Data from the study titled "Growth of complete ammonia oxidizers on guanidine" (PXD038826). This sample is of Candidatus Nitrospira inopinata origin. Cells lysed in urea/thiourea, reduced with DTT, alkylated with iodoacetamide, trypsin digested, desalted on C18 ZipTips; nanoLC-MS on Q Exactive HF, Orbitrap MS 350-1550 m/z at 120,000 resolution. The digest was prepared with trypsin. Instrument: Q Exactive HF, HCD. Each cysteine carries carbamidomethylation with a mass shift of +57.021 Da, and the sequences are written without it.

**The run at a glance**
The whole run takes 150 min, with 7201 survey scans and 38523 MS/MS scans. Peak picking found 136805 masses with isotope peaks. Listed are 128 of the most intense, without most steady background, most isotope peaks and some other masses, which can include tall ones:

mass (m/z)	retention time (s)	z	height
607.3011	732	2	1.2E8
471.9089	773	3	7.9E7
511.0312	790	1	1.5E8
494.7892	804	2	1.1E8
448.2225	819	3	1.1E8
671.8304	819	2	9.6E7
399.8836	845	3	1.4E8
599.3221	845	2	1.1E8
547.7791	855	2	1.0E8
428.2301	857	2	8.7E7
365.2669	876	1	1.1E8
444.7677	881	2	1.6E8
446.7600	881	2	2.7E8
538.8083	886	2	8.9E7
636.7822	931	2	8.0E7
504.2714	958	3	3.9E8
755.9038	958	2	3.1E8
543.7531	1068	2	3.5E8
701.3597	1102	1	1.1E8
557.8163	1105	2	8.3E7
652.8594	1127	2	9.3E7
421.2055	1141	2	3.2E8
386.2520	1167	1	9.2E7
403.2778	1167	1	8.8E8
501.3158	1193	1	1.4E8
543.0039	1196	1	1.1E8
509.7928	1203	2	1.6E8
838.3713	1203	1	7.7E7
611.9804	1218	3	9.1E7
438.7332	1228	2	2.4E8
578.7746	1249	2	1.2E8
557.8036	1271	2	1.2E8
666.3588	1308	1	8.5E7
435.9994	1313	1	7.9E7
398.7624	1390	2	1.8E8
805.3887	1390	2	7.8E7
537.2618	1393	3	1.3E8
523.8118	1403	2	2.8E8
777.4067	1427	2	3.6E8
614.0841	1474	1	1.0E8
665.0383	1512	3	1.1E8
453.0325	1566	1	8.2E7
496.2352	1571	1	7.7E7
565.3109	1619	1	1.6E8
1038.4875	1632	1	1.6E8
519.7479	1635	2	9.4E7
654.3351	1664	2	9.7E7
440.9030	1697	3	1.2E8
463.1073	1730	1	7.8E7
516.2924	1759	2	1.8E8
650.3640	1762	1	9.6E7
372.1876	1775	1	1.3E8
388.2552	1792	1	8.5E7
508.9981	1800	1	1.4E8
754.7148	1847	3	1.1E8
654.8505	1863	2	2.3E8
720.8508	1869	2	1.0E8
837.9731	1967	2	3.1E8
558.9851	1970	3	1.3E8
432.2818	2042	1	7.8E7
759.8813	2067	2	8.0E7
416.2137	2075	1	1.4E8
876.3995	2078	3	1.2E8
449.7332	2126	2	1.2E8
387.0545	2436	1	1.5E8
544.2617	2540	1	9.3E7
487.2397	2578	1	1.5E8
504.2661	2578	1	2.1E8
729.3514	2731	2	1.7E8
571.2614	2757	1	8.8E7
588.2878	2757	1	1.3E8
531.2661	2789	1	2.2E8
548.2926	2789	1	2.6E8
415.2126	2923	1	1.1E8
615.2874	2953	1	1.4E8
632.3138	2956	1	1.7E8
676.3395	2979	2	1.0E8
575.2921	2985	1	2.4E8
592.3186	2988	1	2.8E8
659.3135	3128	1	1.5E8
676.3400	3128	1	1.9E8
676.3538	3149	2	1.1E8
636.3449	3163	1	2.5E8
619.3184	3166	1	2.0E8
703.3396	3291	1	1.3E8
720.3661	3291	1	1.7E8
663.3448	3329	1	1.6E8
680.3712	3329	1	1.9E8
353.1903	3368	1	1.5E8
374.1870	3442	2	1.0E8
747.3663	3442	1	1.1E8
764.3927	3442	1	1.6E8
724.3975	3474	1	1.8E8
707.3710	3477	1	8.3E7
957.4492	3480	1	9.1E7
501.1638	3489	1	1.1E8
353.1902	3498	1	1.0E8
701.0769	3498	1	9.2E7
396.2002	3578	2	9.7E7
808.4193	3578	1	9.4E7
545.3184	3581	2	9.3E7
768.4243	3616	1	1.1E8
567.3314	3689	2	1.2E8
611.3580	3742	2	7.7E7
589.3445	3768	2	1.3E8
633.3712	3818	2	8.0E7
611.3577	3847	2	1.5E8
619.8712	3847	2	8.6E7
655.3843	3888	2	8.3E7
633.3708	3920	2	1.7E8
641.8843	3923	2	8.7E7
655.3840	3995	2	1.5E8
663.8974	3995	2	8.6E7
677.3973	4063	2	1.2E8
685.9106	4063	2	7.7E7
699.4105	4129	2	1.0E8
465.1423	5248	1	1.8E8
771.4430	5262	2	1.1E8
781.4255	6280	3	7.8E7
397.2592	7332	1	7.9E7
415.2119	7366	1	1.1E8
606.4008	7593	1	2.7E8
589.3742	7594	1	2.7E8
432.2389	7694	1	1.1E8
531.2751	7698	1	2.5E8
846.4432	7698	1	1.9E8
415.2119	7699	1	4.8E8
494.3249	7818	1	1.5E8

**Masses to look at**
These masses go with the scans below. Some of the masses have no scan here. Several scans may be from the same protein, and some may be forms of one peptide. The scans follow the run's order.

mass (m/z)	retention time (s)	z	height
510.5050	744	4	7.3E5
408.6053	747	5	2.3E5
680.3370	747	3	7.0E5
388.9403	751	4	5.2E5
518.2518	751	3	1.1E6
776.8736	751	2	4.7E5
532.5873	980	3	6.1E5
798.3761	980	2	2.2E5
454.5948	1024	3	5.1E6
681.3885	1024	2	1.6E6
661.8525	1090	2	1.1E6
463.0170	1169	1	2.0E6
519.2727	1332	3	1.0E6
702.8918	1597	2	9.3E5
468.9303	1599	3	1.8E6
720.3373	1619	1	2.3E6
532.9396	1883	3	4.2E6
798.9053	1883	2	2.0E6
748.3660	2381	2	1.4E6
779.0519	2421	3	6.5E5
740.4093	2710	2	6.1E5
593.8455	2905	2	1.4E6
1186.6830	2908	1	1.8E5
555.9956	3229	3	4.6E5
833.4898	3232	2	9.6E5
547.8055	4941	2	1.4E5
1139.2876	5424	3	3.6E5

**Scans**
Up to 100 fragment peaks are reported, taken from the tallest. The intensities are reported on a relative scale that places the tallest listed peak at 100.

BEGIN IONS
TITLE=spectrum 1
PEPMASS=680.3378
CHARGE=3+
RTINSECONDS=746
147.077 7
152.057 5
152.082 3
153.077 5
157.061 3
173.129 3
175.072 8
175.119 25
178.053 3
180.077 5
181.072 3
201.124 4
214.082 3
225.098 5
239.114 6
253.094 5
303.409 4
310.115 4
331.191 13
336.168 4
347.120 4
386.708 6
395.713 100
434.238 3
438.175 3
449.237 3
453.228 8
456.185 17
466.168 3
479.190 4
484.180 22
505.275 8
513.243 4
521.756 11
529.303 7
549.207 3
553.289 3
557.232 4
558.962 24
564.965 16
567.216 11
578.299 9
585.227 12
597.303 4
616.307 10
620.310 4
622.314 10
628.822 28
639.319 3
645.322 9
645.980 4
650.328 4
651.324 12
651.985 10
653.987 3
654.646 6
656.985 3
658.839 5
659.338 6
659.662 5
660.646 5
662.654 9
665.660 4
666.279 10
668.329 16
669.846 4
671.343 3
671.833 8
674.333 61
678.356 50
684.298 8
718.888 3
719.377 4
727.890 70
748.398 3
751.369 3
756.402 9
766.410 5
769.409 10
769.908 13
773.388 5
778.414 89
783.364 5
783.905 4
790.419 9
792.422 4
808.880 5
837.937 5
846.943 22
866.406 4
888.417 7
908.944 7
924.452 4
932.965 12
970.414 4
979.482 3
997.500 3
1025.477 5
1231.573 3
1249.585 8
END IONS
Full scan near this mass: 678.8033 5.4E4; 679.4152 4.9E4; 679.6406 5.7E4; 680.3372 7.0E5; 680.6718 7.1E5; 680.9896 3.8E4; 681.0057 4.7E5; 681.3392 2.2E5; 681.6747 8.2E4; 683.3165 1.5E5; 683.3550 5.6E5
Peaks accounted for:
147.077 a(2)
157.061 b(2)-H2O
173.129 int. TV-CO
175.072 b(2)
175.119 y(1)
201.124 int. TV
214.082 b(3)-H2O
225.098 int. DH-CO
239.114 int. HT
253.094 int. DH
310.115 int. GDH
331.191 y(6)++
347.120 b(4)
386.708 y(7)-H2O++
395.713 y(7)++
434.238 y(4)
453.228 y(8)++
456.185 a(5)
466.168 b(5)-H2O
484.180 b(5)
505.275 y(5)
513.243 y(9)-NH3++
521.756 y(9)++
557.232 a(6)
567.216 b(6)-H2O
578.299 y(10)++
585.227 b(6)
620.310 y(11)-NH3++
622.314 y(17)+++
628.822 y(11)++
651.324 y(18)+++
666.279 b(7)-H2O
669.846 y(12)-NH3++
674.333 precursor-H2O+++
678.356 y(12)++
684.298 b(7)
718.888 y(13)-H2O++
719.377 y(13)-NH3++
727.890 y(13)++
769.409 y(14)-H2O++
769.908 y(14)-NH3++
773.388 y(7)-NH3
778.414 y(14)++
783.364 b(8)
790.419 y(7)
837.937 y(15)-H2O++
846.943 y(15)++
866.406 b(9)-H2O
888.417 y(8)-NH3
924.452 y(17)-NH3++
932.965 y(17)++
979.482 b(10)-H2O
997.500 b(10)
1025.477 y(9)-NH3
1231.573 b(12)-H2O
1249.585 b(12)
Possible identities:
* SSGDHTVVTLHDERAGTTR (prob. 99%)

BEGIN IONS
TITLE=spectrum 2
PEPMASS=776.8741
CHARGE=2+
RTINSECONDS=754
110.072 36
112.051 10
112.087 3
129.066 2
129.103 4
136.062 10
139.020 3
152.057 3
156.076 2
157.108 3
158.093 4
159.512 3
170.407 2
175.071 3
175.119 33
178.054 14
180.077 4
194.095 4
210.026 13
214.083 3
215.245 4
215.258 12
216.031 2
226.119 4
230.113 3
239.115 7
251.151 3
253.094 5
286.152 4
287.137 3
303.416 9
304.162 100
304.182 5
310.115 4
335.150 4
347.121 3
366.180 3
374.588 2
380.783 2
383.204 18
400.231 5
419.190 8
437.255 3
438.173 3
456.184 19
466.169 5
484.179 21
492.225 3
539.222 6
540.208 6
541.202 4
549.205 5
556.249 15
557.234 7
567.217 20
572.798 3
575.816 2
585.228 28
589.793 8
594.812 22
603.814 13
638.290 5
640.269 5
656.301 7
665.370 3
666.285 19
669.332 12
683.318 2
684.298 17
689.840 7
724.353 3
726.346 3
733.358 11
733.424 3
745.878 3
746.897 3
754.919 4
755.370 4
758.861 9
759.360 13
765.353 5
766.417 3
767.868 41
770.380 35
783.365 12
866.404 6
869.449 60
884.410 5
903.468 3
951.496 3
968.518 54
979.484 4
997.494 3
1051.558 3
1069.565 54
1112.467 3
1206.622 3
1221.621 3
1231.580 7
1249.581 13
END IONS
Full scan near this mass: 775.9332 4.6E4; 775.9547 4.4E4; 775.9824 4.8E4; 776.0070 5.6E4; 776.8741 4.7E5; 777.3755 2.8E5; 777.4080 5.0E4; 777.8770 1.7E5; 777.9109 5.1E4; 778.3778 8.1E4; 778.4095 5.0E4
Compared with scan 1, this peptide measures about 486.26 Da lighter. Recurring here: that scan's b(4), b(5), b(6), b(7), b(8), b(10), b(12) and y(1). Moved by the same mass, divided by the ion's charge: that scan's y(7) to 304.162 (y(2) here), y(15)++ to 603.814 (y(10)++ here), y(17)++ to 689.840 (y(12)++ here).
Peaks accounted for:
110.072 immonium H
112.087 immonium R-NH3
157.108 y(1)-H2O
158.093 y(1)-NH3
175.071 b(2)
175.119 y(1)
214.083 b(3)-H2O
239.115 int. HT
251.151 int. LH
253.094 int. DH
286.152 y(2)-H2O
287.137 y(2)-NH3
304.162 y(2)
310.115 int. GDH
347.121 b(4)
366.180 int. LHD
419.190 y(3)
437.255 int. HTVV
456.184 a(5)
466.169 b(5)-H2O
484.179 b(5)
539.222 y(4)-NH3
556.249 y(4)
557.234 a(6)
567.217 b(6)-H2O
585.228 b(6)
594.812 y(10)-H2O++
603.814 y(10)++
656.301 a(7)
666.285 b(7)-H2O
669.332 y(5)
684.298 b(7)
689.840 y(12)++
724.353 y(13)-H2O++
733.358 y(13)++
755.370 a(8)
765.353 b(8)-H2O
767.868 precursor-H2O++
770.380 y(6)
783.365 b(8)
866.404 b(9)-H2O
869.449 y(7)
884.410 b(9)
951.496 y(8)-NH3
968.518 y(8)
979.484 b(10)-H2O
997.494 b(10)
1051.558 y(9)-H2O
1069.565 y(9)
1206.622 y(10)
1231.580 b(12)-H2O
1249.581 b(12)
Possible identities:
* SSGDHTVVTLHDER (prob. 99%)

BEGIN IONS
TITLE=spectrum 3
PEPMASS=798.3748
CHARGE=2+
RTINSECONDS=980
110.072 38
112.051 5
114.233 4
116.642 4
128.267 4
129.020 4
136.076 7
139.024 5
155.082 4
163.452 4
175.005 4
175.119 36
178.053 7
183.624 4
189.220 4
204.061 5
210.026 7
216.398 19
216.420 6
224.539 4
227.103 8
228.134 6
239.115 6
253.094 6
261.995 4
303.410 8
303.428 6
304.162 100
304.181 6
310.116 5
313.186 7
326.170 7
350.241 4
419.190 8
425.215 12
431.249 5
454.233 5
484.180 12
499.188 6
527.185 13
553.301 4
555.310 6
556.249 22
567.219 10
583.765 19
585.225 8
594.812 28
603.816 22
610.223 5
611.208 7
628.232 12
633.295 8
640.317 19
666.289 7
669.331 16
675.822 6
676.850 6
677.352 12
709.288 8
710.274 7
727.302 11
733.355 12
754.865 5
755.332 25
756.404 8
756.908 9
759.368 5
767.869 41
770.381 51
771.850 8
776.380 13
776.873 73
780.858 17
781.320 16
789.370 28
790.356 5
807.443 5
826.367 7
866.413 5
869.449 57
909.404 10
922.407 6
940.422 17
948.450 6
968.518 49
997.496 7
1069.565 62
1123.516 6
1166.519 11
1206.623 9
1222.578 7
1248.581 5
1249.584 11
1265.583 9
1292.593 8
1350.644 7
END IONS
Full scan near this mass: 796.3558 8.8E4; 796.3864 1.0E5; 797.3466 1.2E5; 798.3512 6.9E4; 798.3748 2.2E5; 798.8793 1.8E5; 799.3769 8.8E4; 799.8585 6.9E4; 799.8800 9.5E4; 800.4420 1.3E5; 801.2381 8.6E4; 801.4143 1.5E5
Compared with scan 2, the neutral mass is about 43.00 Da heavier. Shared peaks include scan 2's y(5), y(6), y(7), y(8), y(9), y(10), y(10)++ and y(13)++. Shifted by that mass: scan 2's b(5) to 527.185, b(6) to 628.232, b(7) to 727.302, b(8) to 826.367, b(12) to 1292.593.
Peaks accounted for:
110.072 immonium H
175.119 y(1)
239.115 int. HT
253.094 int. DH
304.162 y(2)
310.116 int. GDH
419.190 y(3)
499.188 a(5)
527.185 b(5)
556.249 y(4)
594.812 y(10)-H2O++
603.816 y(10)++
610.223 b(6)-H2O
628.232 b(6)
669.331 y(5)
709.288 b(7)-H2O
727.302 b(7)
733.355 y(13)++
770.381 y(6)
789.370 precursor-H2O++
826.367 b(8)
869.449 y(7)
909.404 b(9)-H2O
968.518 y(8)
1069.565 y(9)
1206.623 y(10)
1292.593 b(12)
Possible identities:
* (carb)-SSGDHTVVTLHDER (prob. 85%)
* something else (prob. 15%)

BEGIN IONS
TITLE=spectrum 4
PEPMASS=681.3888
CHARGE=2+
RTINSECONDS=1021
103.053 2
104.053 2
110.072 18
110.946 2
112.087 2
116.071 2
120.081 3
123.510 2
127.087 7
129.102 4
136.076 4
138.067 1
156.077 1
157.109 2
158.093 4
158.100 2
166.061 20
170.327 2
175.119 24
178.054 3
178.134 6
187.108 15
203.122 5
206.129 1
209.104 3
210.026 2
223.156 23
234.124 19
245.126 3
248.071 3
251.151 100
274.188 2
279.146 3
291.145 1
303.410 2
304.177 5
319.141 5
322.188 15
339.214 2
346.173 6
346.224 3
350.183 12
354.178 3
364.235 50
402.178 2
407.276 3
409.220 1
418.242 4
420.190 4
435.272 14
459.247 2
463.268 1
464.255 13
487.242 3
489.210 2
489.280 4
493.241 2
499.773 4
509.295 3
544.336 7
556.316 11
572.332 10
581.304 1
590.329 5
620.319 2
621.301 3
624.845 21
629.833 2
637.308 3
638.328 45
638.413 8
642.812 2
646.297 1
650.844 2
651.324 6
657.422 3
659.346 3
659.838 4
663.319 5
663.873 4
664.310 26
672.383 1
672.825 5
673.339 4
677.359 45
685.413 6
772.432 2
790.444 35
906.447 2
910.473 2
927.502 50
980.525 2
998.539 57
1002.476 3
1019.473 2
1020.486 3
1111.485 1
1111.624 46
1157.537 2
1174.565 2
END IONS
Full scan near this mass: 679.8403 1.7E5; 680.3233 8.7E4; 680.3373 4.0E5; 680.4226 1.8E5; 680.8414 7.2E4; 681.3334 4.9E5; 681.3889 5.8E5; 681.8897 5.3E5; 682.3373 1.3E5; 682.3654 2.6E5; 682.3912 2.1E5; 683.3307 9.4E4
Peaks accounted for:
110.072 immonium H
112.087 immonium R-NH3
157.109 y(1)-H2O
158.093 y(1)-NH3
175.119 y(1)
187.108 int. SV
209.104 int. AH
223.156 a(2)
251.151 b(2)
274.188 y(2)
322.188 int. HLA
346.224 b(3)-H2O
364.235 b(3)
407.276 a(4)
409.220 int. AHIS
418.242 y(4)
435.272 b(4)
459.247 int. HLAH
464.255 y(9)++
489.280 y(5)
499.773 y(10)++
544.336 a(5)
556.316 y(11)++
572.332 b(5)
590.329 y(6)
624.845 y(12)++
657.422 a(6)
659.346 y(7)-H2O
672.383 precursor-H2O++
677.359 y(7)
685.413 b(6)
790.444 y(8)
910.473 y(9)-NH3
927.502 y(9)
980.525 y(10)-H2O
998.539 y(10)
1111.624 y(11)
Possible identities:
* LHLAHISTAGSVR (prob. 99%)

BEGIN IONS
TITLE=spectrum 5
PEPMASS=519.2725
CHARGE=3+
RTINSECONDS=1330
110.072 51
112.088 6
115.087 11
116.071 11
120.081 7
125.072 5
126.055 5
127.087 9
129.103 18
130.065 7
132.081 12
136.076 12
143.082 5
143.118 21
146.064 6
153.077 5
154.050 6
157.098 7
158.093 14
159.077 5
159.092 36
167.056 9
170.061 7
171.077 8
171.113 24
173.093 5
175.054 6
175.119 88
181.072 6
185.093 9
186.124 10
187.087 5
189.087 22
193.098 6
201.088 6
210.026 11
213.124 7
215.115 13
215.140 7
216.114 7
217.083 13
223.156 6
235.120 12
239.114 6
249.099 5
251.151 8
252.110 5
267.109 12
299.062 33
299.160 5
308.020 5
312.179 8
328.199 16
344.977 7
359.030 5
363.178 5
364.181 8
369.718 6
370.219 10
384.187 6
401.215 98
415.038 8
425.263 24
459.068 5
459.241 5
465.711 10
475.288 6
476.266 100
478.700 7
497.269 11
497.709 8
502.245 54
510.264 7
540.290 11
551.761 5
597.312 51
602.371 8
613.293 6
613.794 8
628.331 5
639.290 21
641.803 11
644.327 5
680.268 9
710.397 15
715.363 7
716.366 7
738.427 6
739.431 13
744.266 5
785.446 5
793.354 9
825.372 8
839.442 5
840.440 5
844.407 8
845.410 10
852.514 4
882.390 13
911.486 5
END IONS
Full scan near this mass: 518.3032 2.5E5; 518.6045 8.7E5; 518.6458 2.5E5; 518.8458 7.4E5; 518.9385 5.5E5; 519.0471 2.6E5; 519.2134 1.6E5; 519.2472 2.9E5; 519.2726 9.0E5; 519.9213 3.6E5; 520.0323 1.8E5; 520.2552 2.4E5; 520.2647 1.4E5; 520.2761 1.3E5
Peaks accounted for:
110.072 immonium H
112.088 immonium R-NH3
158.093 y(1)-NH3
175.119 y(1)
189.087 a(2)
217.083 b(2)
299.160 y(5)++
312.179 y(2)
384.187 b(4)-H2O
425.263 y(3)
540.290 y(4)
597.312 y(5)
644.327 b(6)
710.397 y(6)
715.363 b(7)
716.366 b(7) M+1
839.442 y(7)
840.440 y(7) M+1
844.407 b(8)
845.410 b(8) M+1
Possible identities:
* SEGKELAEIGDLHR via the M+2 peak (prob. 99%)

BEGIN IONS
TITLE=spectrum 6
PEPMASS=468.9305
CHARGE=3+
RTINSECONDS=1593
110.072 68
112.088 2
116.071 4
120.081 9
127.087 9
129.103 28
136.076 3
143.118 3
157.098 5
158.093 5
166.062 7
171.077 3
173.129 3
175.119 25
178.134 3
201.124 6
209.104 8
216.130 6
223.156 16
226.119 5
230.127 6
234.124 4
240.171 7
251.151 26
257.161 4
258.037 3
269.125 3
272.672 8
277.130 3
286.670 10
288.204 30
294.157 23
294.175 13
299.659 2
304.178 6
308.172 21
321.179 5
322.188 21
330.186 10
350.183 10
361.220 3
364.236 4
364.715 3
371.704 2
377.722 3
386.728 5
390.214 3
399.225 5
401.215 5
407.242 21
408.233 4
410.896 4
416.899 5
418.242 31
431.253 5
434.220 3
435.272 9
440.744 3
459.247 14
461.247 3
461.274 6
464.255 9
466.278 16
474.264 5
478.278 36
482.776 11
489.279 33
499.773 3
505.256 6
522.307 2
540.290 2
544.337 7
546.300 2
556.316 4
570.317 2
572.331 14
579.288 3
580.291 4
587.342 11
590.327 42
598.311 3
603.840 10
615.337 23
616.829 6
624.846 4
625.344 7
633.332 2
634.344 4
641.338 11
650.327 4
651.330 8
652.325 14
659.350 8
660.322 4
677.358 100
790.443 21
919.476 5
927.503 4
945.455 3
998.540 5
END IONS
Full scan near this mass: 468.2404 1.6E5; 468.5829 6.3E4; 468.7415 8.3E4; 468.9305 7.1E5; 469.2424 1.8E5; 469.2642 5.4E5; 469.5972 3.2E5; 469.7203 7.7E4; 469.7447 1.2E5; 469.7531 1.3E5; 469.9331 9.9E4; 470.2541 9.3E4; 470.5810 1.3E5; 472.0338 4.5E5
Compared with scan 4, the neutral mass is about 43.01 Da heavier. Shared peaks include scan 4's y(7), y(8), y(9), y(9)++, y(10), y(10)++, y(11)++ and y(12)++. Shifted by that mass: scan 4's b(2) to 294.157, b(3) to 407.242, b(4) to 478.278, b(5) to 615.337.
Peaks accounted for:
110.072 immonium H
112.088 immonium R-NH3
129.103 a(1)
157.098 b(1)
158.093 y(1)-NH3
173.129 int. IS-CO
175.119 y(1)
201.124 int. IS
209.104 int. AH
223.156 int. HL-CO
251.151 int. HL
257.161 y(2)-NH3
294.157 b(2)
308.172 b(5)++
322.188 int. HLA
361.220 y(3)
364.715 b(6)++
399.225 b(7)-H2O++
401.215 y(4)-NH3
407.242 b(3)
408.233 b(7)++
416.899 y(12)+++
418.242 y(4)
435.272 int. LAHI
459.247 int. HLAH
464.255 y(9)++
478.278 b(4)
489.279 y(5)
499.773 y(10)++
556.316 y(11)++
587.342 a(5)
590.327 y(6)
615.337 b(5)
624.846 y(12)++
659.350 y(7)-H2O
677.358 y(7)
790.443 y(8)
927.503 y(9)
998.540 y(10)
Possible identities:
* (carb)-LHLAHISTAGSVR (prob. 90%)

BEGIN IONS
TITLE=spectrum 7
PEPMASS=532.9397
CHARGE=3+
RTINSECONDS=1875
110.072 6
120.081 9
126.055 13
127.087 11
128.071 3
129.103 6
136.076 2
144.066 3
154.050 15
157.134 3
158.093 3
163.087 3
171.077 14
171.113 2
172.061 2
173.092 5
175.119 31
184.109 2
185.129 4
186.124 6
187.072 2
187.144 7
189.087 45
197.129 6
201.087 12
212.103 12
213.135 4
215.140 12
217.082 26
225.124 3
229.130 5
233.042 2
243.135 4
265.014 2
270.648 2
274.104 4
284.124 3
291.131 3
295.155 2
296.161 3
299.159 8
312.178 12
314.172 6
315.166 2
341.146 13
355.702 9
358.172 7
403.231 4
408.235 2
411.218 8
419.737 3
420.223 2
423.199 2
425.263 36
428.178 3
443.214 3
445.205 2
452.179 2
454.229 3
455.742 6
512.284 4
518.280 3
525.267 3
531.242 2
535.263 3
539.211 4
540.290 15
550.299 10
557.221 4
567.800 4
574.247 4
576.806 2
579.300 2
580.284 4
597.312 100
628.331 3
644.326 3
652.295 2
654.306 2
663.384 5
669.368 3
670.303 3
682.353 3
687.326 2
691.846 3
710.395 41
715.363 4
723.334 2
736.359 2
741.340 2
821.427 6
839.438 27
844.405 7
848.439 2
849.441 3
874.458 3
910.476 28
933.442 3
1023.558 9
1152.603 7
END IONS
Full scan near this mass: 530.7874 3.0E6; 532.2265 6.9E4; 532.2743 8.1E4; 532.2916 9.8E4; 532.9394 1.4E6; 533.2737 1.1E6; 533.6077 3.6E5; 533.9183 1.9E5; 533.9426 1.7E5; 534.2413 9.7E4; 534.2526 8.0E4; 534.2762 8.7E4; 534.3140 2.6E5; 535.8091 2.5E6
Peaks accounted for:
110.072 immonium H
157.134 int. LA-CO
158.093 y(1)-NH3
171.113 int. IG
173.092 int. AE-CO
175.119 y(1)
185.129 int. LA
187.072 int. EG
189.087 a(2)
201.087 int. AE
213.135 y(3)++
215.140 int. EL-CO
217.082 b(2)
225.124 int. EL-H2O
229.130 int. GK(carb)
243.135 int. EL
270.648 y(4)++
274.104 b(3)
295.155 y(2)-NH3
296.161 int. ELA-H2O
299.159 y(5)++
312.178 y(2)
314.172 int. ELA
355.702 y(6)++
358.172 int. EGK(carb)
408.235 y(3)-NH3
411.218 y(7)-H2O++
420.223 y(7)++
423.199 int. GDLH
425.263 y(3)
428.178 b(4)-NH3
443.214 int. ELAE
445.205 b(4)
455.742 y(8)++
512.284 y(9)++
540.290 y(4)
557.221 b(5)-NH3
567.800 y(10)-H2O++
574.247 b(5)
576.806 y(10)++
579.300 y(5)-H2O
580.284 y(5)-NH3
597.312 y(5)
670.303 b(6)-NH3
682.353 y(12)-NH3++
687.326 b(6)
710.395 y(6)
741.340 b(7)-NH3
821.427 y(7)-H2O
839.438 y(7)
910.476 y(8)
1023.558 y(9)
1152.603 y(10)
Possible identities:
* SEGK(carb)ELAEIGDLHR (prob. 85%)
* something else (prob. 15%)

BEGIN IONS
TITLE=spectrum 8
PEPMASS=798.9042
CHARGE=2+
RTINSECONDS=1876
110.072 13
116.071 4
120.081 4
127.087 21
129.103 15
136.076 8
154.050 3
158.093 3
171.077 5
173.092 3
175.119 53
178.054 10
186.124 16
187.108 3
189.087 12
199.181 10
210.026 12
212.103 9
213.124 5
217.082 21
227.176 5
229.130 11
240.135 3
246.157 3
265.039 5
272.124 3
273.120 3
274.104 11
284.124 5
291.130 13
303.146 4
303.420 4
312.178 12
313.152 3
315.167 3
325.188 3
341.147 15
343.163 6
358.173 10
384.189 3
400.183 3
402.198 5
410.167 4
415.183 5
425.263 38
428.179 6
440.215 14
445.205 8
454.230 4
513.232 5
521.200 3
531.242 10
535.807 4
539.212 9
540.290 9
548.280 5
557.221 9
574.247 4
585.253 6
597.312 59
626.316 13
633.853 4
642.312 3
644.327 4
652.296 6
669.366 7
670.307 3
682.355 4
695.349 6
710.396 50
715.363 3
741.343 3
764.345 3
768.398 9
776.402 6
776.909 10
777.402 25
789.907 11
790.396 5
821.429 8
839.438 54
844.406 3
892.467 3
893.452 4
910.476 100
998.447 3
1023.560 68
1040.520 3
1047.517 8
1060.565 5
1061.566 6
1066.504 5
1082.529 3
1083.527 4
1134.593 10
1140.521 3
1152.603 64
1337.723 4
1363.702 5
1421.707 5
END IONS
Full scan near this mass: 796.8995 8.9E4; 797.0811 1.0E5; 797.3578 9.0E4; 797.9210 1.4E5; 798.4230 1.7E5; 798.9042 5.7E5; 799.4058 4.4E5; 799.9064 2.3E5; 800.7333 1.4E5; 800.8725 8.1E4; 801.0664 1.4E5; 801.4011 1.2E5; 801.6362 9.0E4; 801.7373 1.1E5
The same neutral mass as scan 7, in a different charge state and at about the same time. Shared peaks include scan 7's y(3), y(4), y(5), y(6), y(7), y(8), y(9) and y(10).
Peaks accounted for:
110.072 immonium H
158.093 y(1)-NH3
175.119 y(1)
189.087 a(2)
217.082 b(2)
229.130 int. GK(carb)
274.104 b(3)
312.178 y(2)
358.173 int. EGK(carb)
415.183 int. EIGD
425.263 y(3)
428.179 b(4)-NH3
445.205 b(4)
540.290 y(4)
557.221 b(5)-NH3
574.247 b(5)
597.312 y(5)
670.307 b(6)-NH3
682.355 y(12)-NH3++
710.396 y(6)
741.343 b(7)-NH3
790.396 precursor-NH3++
821.429 y(7)-H2O
839.438 y(7)
892.467 y(8)-H2O
893.452 y(8)-NH3
910.476 y(8)
1023.560 y(9)
1134.593 y(10)-H2O
1152.603 y(10)
1363.702 y(12)-NH3
Possible identities:
* SEGK(carb)ELAEIGDLHR (prob. 90%)

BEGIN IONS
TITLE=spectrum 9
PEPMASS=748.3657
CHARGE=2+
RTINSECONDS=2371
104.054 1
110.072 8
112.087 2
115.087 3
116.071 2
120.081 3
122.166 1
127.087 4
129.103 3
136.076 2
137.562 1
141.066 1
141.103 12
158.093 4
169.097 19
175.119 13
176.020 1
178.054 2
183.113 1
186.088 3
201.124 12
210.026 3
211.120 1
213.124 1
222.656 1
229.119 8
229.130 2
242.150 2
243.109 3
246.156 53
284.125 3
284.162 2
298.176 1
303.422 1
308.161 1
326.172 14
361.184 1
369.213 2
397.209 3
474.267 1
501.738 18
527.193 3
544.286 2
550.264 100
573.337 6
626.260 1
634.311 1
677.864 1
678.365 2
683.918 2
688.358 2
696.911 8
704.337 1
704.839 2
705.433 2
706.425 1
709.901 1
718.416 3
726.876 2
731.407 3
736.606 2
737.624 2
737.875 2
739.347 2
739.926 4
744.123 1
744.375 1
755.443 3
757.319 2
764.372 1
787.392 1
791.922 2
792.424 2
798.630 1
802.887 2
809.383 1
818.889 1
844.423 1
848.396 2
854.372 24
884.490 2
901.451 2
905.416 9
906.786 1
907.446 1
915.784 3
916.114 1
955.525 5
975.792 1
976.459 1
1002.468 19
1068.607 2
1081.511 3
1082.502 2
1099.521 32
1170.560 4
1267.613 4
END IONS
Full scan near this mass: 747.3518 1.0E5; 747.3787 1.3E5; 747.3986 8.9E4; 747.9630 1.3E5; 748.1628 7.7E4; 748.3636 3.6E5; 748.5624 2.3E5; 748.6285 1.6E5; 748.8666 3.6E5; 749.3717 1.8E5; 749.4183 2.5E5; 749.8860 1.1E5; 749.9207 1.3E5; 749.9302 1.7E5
Peaks accounted for:
112.087 immonium R-NH3
141.103 int. PA-CO
158.093 y(1)-NH3
169.097 int. PA
175.119 y(1)
201.124 a(2)
229.119 b(2)
229.130 y(2)-NH3
246.156 y(2)
298.176 a(3)
308.161 b(3)-H2O
326.172 b(3)
361.184 y(3)
369.213 a(4)
397.209 b(4)
474.267 y(4)
501.738 y(9)++
527.193 int. PPGCD
550.264 y(10)++
573.337 y(5)
626.260 int. PPGCDV
634.311 y(12)++
688.358 y(6)
848.396 y(7)
905.416 y(8)
1002.468 y(9)
1081.511 y(10)-H2O
1082.502 y(10)-NH3
1099.521 y(10)
1170.560 y(11)
1267.613 y(12)
Possible identities:
* DLPAPPGCDVIDAR (prob. 99%)

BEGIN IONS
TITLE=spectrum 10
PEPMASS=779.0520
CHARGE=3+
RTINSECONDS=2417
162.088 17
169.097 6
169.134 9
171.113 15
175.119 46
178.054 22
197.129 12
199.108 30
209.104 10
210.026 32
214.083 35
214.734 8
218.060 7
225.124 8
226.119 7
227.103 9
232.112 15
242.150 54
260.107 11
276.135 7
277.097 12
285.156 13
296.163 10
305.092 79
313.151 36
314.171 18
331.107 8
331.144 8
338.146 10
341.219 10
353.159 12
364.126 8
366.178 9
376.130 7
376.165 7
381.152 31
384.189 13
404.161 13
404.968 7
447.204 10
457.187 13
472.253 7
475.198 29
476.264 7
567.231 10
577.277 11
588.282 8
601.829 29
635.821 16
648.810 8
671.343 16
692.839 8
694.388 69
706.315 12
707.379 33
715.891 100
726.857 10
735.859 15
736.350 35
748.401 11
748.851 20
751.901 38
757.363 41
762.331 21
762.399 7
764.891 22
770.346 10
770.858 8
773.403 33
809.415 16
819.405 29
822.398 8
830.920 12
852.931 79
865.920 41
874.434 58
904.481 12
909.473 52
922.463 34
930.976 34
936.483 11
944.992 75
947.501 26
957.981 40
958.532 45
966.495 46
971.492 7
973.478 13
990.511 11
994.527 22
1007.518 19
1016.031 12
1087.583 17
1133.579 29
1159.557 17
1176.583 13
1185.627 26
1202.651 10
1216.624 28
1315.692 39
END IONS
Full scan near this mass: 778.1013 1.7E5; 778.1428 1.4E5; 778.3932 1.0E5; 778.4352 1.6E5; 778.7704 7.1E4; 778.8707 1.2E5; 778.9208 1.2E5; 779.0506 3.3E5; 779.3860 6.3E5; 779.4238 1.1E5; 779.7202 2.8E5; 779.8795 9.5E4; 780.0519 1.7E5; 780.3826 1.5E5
Peaks accounted for:
175.119 y(1)
277.097 a(3)
305.092 b(3)
331.144 int. CVA
376.165 a(4)
404.161 b(4)
447.204 a(5)
457.187 b(5)-H2O
475.198 b(5)
588.282 b(6)
601.829 y(10)++
707.379 y(12)-NH3++
715.891 y(12)++
764.891 y(13)-NH3++
773.403 y(13)++
822.398 y(14)-NH3++
830.920 y(14)++
865.920 y(15)-NH3++
874.434 y(15)++
922.463 y(16)-NH3++
930.976 y(16)++
957.981 y(17)-NH3++
966.495 y(17)++
1007.518 y(18)-NH3++
1016.031 y(18)++
1087.583 y(9)-H2O
1185.627 y(10)-NH3
1202.651 y(10)
Possible identities:
* SGCVAISDDGK(carb)PVMNSLVMRR (prob. 30%)
* something else (prob. 70%)

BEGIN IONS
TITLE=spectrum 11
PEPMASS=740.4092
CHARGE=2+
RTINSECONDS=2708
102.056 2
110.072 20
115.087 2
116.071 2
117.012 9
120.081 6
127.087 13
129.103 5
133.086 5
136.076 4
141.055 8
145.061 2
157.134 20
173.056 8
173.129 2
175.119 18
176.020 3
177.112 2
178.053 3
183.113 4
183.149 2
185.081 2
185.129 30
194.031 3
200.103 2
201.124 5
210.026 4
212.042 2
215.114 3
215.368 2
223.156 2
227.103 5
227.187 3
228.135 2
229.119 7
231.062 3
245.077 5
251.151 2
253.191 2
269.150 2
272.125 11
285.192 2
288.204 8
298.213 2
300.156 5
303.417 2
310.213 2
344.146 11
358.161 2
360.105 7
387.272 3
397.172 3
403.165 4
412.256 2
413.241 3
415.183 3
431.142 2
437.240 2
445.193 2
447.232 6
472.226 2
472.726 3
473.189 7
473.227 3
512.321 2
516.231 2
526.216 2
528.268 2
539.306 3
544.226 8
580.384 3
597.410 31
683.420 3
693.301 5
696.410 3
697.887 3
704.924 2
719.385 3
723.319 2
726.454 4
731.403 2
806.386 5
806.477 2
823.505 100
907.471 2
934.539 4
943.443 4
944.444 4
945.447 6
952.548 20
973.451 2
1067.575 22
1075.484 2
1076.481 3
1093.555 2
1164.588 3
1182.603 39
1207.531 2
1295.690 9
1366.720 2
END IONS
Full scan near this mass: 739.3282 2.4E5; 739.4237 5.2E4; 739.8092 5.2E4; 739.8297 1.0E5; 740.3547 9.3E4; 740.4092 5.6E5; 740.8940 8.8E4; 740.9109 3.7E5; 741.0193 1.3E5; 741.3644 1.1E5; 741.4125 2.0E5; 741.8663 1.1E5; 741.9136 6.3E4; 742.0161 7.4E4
Peaks accounted for:
102.056 immonium E
157.134 a(2)
175.119 y(1)
185.129 b(2)
201.124 int. ID-CO
227.103 int. EP
229.119 int. ID
231.062 int. DD
245.077 int. DE
288.204 y(2)
298.213 b(3)
300.156 int. AID
310.213 int. PLV
344.146 int. IDD
360.105 int. DDE
387.272 y(3)
412.256 y(7)++
413.241 b(4)
415.183 int. AIDD
437.240 int. PEPL
473.189 int. IDDE
528.268 b(5)
580.384 y(5)-NH3
597.410 y(5)
726.454 y(6)
731.403 precursor-H2O++
806.477 y(7)-NH3
823.505 y(7)
934.539 y(8)-H2O
952.548 y(8)
1067.575 y(9)
1164.588 y(10)-H2O
1182.603 y(10)
1295.690 y(11)
1366.720 y(12)
Possible identities:
* LAIDDEPEPLVIR (prob. 99%)

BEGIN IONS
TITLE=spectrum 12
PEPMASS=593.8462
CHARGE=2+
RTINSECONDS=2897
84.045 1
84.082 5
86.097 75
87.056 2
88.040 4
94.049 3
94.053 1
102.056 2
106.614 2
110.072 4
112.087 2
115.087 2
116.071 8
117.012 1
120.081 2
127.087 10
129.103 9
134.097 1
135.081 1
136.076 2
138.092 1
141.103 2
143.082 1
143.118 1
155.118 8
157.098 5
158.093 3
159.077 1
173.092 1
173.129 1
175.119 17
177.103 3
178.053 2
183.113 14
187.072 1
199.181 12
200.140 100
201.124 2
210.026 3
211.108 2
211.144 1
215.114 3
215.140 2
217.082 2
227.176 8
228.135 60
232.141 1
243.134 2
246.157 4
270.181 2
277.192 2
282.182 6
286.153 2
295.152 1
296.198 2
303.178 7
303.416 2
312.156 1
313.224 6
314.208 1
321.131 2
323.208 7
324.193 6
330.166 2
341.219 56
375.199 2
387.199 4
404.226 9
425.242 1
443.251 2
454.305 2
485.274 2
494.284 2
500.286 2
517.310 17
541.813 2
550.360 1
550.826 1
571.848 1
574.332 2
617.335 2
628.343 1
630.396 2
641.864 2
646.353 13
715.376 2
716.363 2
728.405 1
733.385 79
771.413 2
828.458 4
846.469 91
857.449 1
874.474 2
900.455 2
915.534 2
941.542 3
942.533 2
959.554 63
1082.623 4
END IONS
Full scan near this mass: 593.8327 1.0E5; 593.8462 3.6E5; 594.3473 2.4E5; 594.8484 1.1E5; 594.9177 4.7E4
Peaks accounted for:
84.045 immonium E-H2O
86.097 immonium L/I
87.056 a(1)
102.056 immonium E
112.087 immonium R-NH3
158.093 y(1)-NH3
159.077 int. TG
173.129 int. LS-CO
175.119 y(1)
183.113 int. LS-H2O
199.181 int. LL-CO
200.140 a(2)
201.124 int. LS
211.108 b(2)-NH3
215.140 int. LT
217.082 int. SE
227.176 int. LL
228.135 b(2)
243.134 int. EL
246.157 y(2)
286.153 y(3)-NH3
296.198 int. LLS-H2O
303.178 y(3)
312.156 int. LSE-H2O
313.224 a(3)
314.208 int. LLS
323.208 b(3)-H2O
324.193 b(3)-NH3
330.166 int. LSE
341.219 b(3)
387.199 y(4)-NH3
404.226 y(4)
443.251 int. LLSE
454.305 b(4)
500.286 y(5)-NH3
517.310 y(5)
628.343 y(6)-H2O
646.353 y(6)
715.376 y(7)-H2O
716.363 y(7)-NH3
733.385 y(7)
828.458 y(8)-H2O
846.469 y(8)
942.533 y(9)-NH3
959.554 y(9)
Possible identities:
* NLLLSELTGAR (prob. 99%)

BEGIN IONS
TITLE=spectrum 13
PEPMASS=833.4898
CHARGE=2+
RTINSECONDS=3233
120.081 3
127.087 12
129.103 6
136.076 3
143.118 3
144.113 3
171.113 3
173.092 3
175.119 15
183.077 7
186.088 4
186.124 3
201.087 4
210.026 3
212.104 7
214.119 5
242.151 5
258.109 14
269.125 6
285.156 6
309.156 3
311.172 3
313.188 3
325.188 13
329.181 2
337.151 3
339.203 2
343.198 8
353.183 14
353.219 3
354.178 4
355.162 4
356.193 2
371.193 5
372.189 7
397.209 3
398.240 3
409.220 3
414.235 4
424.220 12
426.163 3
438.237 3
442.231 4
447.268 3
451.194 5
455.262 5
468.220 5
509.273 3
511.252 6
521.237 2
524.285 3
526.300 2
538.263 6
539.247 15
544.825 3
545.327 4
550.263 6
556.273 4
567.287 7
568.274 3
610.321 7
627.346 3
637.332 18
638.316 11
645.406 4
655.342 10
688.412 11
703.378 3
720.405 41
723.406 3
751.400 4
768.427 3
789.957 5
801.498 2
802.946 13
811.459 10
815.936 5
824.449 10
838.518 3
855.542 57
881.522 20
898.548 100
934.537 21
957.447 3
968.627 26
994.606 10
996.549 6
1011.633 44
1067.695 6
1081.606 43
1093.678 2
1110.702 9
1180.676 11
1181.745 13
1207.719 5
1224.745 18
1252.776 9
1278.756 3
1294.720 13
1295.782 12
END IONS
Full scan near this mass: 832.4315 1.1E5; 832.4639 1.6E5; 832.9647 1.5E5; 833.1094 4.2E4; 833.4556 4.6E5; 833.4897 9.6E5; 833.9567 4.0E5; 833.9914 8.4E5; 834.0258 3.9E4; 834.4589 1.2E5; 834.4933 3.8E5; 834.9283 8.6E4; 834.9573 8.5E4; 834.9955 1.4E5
Peaks accounted for:
143.118 int. GL-CO
171.113 int. GL
173.092 a(2)
175.119 y(1)
183.077 b(2)-H2O
186.088 int. AN
186.124 int. NV-CO
201.087 b(2)
214.119 int. NV
242.151 int. AGL
258.109 b(3)
285.156 int. ANV
313.188 int. AGLA
339.203 int. PIGA
343.198 a(4)
353.183 b(4)-H2O
356.193 int. GLAN
371.193 b(4)
398.240 int. LANV
414.235 a(5)
424.220 b(5)-H2O
442.231 b(5)
447.268 y(3)
538.263 b(6)-H2O
539.247 b(6)-NH3
556.273 b(6)
627.346 a(7)
637.332 b(7)-H2O
638.316 b(7)-NH3
655.342 b(7)
688.412 y(6)
751.400 b(8)-NH3
768.427 b(8)
801.498 y(7)
881.522 y(8)-NH3
898.548 y(8)
994.606 y(9)-NH3
1011.633 y(9)
1093.678 y(10)-NH3
1110.702 y(10)
1207.719 y(11)-NH3
1224.745 y(11)
1278.756 y(12)-NH3
1295.782 y(12)
Possible identities:
* EAGLANVLPIGAITK(carb)R (prob. 90%)

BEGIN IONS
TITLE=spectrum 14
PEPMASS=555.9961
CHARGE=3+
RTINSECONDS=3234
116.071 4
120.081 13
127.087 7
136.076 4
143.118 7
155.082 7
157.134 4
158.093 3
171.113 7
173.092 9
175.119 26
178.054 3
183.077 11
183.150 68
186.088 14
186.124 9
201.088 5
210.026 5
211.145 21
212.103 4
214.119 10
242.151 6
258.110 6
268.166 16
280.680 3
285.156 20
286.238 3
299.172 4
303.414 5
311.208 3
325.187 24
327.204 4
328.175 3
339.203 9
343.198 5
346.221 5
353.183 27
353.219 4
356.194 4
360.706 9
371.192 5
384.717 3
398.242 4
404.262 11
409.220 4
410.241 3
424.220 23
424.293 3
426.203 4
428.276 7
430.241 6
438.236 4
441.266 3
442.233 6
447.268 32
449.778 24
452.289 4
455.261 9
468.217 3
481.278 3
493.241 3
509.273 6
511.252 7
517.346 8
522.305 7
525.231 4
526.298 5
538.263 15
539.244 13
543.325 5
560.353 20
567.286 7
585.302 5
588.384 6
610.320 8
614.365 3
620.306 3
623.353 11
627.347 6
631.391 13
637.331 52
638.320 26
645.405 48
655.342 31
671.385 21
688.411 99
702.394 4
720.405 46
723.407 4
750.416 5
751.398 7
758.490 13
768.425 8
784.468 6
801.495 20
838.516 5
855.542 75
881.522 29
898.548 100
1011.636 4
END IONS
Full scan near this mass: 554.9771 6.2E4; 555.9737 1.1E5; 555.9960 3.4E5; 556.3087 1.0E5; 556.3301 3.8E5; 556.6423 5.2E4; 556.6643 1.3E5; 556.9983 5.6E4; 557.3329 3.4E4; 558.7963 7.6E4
The same neutral mass as scan 13, at another charge and at about the same time. The peaks in common include that scan's b(7), b(8), y(1), y(3), y(6), y(7), y(8) and y(9).
Peaks accounted for:
143.118 int. GL-CO
158.093 y(1)-NH3
171.113 int. GL
173.092 a(2)
175.119 y(1)
183.077 b(2)-H2O
183.150 int. LP-CO
186.088 int. AN
186.124 int. NV-CO
201.088 b(2)
211.145 int. LP
214.119 int. NV
242.151 int. AGL
258.110 b(3)
268.166 int. PIG
280.680 y(4)++
285.156 int. ANV
299.172 int. LAN
327.204 int. NVL
339.203 int. PIGA
343.198 a(4)
346.221 y(2)
353.183 b(4)-H2O
356.194 int. GLAN
371.192 b(4)
398.242 int. LANV
424.220 b(5)-H2O
430.241 y(3)-NH3
441.266 y(8)-NH3++
442.233 b(5)
447.268 y(3)
449.778 y(8)++
452.289 int. PIGAI
538.263 b(6)-H2O
539.244 b(6)-NH3
543.325 y(4)-NH3
560.353 y(4)
614.365 y(5)-NH3
627.347 a(7)
631.391 y(5)
637.331 b(7)-H2O
638.320 b(7)-NH3
655.342 b(7)
671.385 y(6)-NH3
688.411 y(6)
750.416 b(8)-H2O
751.398 b(8)-NH3
768.425 b(8)
784.468 y(7)-NH3
801.495 y(7)
881.522 y(8)-NH3
898.548 y(8)
1011.636 y(9)
Possible identities:
* EAGLANVLPIGAITK(carb)R (prob. 90%)

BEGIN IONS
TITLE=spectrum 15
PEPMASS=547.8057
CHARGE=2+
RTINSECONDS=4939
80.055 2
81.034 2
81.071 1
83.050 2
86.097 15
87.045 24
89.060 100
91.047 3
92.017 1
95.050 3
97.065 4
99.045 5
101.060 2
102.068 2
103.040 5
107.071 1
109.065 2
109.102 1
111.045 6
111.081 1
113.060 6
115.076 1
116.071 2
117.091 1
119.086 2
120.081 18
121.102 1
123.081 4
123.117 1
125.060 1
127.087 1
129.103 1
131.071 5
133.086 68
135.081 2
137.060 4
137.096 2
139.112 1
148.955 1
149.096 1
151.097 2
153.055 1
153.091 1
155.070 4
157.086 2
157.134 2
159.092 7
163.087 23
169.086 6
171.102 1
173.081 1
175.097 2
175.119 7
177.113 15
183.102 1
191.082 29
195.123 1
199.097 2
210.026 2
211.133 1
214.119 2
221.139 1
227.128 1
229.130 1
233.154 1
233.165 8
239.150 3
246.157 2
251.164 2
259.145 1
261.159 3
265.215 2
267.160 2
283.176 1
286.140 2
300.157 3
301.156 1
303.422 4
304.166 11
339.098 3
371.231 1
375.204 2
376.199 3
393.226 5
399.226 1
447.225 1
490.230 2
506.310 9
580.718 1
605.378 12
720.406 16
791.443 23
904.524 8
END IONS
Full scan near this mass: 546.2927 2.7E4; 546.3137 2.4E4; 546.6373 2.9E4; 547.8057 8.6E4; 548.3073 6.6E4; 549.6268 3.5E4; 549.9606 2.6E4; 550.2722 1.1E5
Peaks accounted for:
86.097 immonium L/I
120.081 immonium F
163.087 a(1)
175.119 y(1)
191.082 b(1)
229.130 y(2)-NH3
246.157 y(2)
286.140 int. ADV
300.157 int. LAD
304.166 b(2)
375.204 b(3)
376.199 y(3)-NH3
393.226 y(3)
399.226 int. LADV
490.230 b(4)
506.310 y(4)
605.378 y(5)
720.406 y(6)
791.443 y(7)
904.524 y(8)
Possible identities:
* (carb)-FLADVIFAR (prob. 90%)

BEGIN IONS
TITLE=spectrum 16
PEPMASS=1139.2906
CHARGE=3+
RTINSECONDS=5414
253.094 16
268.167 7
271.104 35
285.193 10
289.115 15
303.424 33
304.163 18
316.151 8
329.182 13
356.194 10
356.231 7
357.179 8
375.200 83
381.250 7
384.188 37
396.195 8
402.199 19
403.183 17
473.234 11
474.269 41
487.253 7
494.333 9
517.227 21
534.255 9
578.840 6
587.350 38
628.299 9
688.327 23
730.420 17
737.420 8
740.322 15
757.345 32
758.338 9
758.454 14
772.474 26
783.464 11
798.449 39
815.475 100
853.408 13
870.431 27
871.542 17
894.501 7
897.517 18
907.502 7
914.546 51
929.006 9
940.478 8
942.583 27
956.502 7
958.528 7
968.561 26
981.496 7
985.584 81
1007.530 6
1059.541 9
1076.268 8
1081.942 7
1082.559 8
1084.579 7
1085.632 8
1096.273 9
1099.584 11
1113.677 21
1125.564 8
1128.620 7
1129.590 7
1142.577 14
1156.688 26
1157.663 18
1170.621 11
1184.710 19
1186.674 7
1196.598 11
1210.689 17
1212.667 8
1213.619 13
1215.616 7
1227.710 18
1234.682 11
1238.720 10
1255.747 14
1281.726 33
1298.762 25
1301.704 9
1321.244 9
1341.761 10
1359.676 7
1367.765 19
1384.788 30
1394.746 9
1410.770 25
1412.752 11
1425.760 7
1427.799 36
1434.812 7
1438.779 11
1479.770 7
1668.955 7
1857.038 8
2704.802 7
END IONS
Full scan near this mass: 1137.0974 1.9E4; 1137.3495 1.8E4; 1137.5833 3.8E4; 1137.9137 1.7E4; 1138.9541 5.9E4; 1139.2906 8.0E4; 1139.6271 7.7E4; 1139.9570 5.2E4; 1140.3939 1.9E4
Peaks accounted for: -
Possible identities: none found

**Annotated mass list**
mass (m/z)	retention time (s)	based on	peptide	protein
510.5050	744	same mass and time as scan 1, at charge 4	SSGDHTVVTLHDERAGTTR	Putative Peptidase U62, TldE-like (A0A0S4KN55)
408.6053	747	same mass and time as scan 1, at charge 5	SSGDHTVVTLHDERAGTTR	Putative Peptidase U62, TldE-like (A0A0S4KN55)
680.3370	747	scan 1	SSGDHTVVTLHDERAGTTR	Putative Peptidase U62, TldE-like (A0A0S4KN55)
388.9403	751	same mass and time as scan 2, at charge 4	SSGDHTVVTLHDER	Putative Peptidase U62, TldE-like (A0A0S4KN55)
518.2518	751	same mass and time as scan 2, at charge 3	SSGDHTVVTLHDER	Putative Peptidase U62, TldE-like (A0A0S4KN55)
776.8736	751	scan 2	SSGDHTVVTLHDER	Putative Peptidase U62, TldE-like (A0A0S4KN55)
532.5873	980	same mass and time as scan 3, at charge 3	(carb)-SSGDHTVVTLHDER	Putative Peptidase U62, TldE-like (A0A0S4KN55)
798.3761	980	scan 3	(carb)-SSGDHTVVTLHDER	Putative Peptidase U62, TldE-like (A0A0S4KN55)
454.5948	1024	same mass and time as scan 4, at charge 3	LHLAHISTAGSVR	pyrC
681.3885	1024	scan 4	LHLAHISTAGSVR	pyrC
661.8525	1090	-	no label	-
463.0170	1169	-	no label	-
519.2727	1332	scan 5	SEGKELAEIGDLHR via the M+2 peak	pyrC
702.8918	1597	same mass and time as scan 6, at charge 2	(carb)-LHLAHISTAGSVR	pyrC
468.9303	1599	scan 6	(carb)-LHLAHISTAGSVR	pyrC
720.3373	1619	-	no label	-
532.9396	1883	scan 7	SEGK(carb)ELAEIGDLHR	pyrC
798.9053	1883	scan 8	SEGK(carb)ELAEIGDLHR	pyrC
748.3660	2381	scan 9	DLPAPPGCDVIDAR	pyrC
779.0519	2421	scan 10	SGCVAISDDGK(carb)PVMNSLVMRR (only a guess)	pyrC, if the peptide is right
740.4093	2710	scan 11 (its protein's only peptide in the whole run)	LAIDDEPEPLVIR	Putative Multidrug efflux transporter, RND family (A0A0S4KZF7) (rests on one peptide)
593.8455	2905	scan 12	NLLLSELTGAR	pyrC
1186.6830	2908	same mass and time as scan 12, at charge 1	NLLLSELTGAR	pyrC
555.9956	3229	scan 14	EAGLANVLPIGAITK(carb)R	pyrC
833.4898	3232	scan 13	EAGLANVLPIGAITK(carb)R	pyrC
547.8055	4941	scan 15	(carb)-FLADVIFAR	Putative Peptidase U62, TldE-like (A0A0S4KN55)
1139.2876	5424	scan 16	no label	-

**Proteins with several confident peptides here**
- Scans 1, 2, 3 and 15: 3 peptides of Putative Peptidase U62, TldE-like (NITINOP_0808, A0A0S4KN55, Candidatus Nitrospira). These scans cover residues 20-47 of its 450 residues.
- Scans 4, 5, 6, 7, 8, 9, 12, 13 and 14: 5 peptides of Dihydroorotase (pyrC, A0A0S4KVN3, Candidatus Nitrospira). These scans cover residues 35-48, 114-143 and 217-240 of its 425 residues. Scan 10 may belong here too.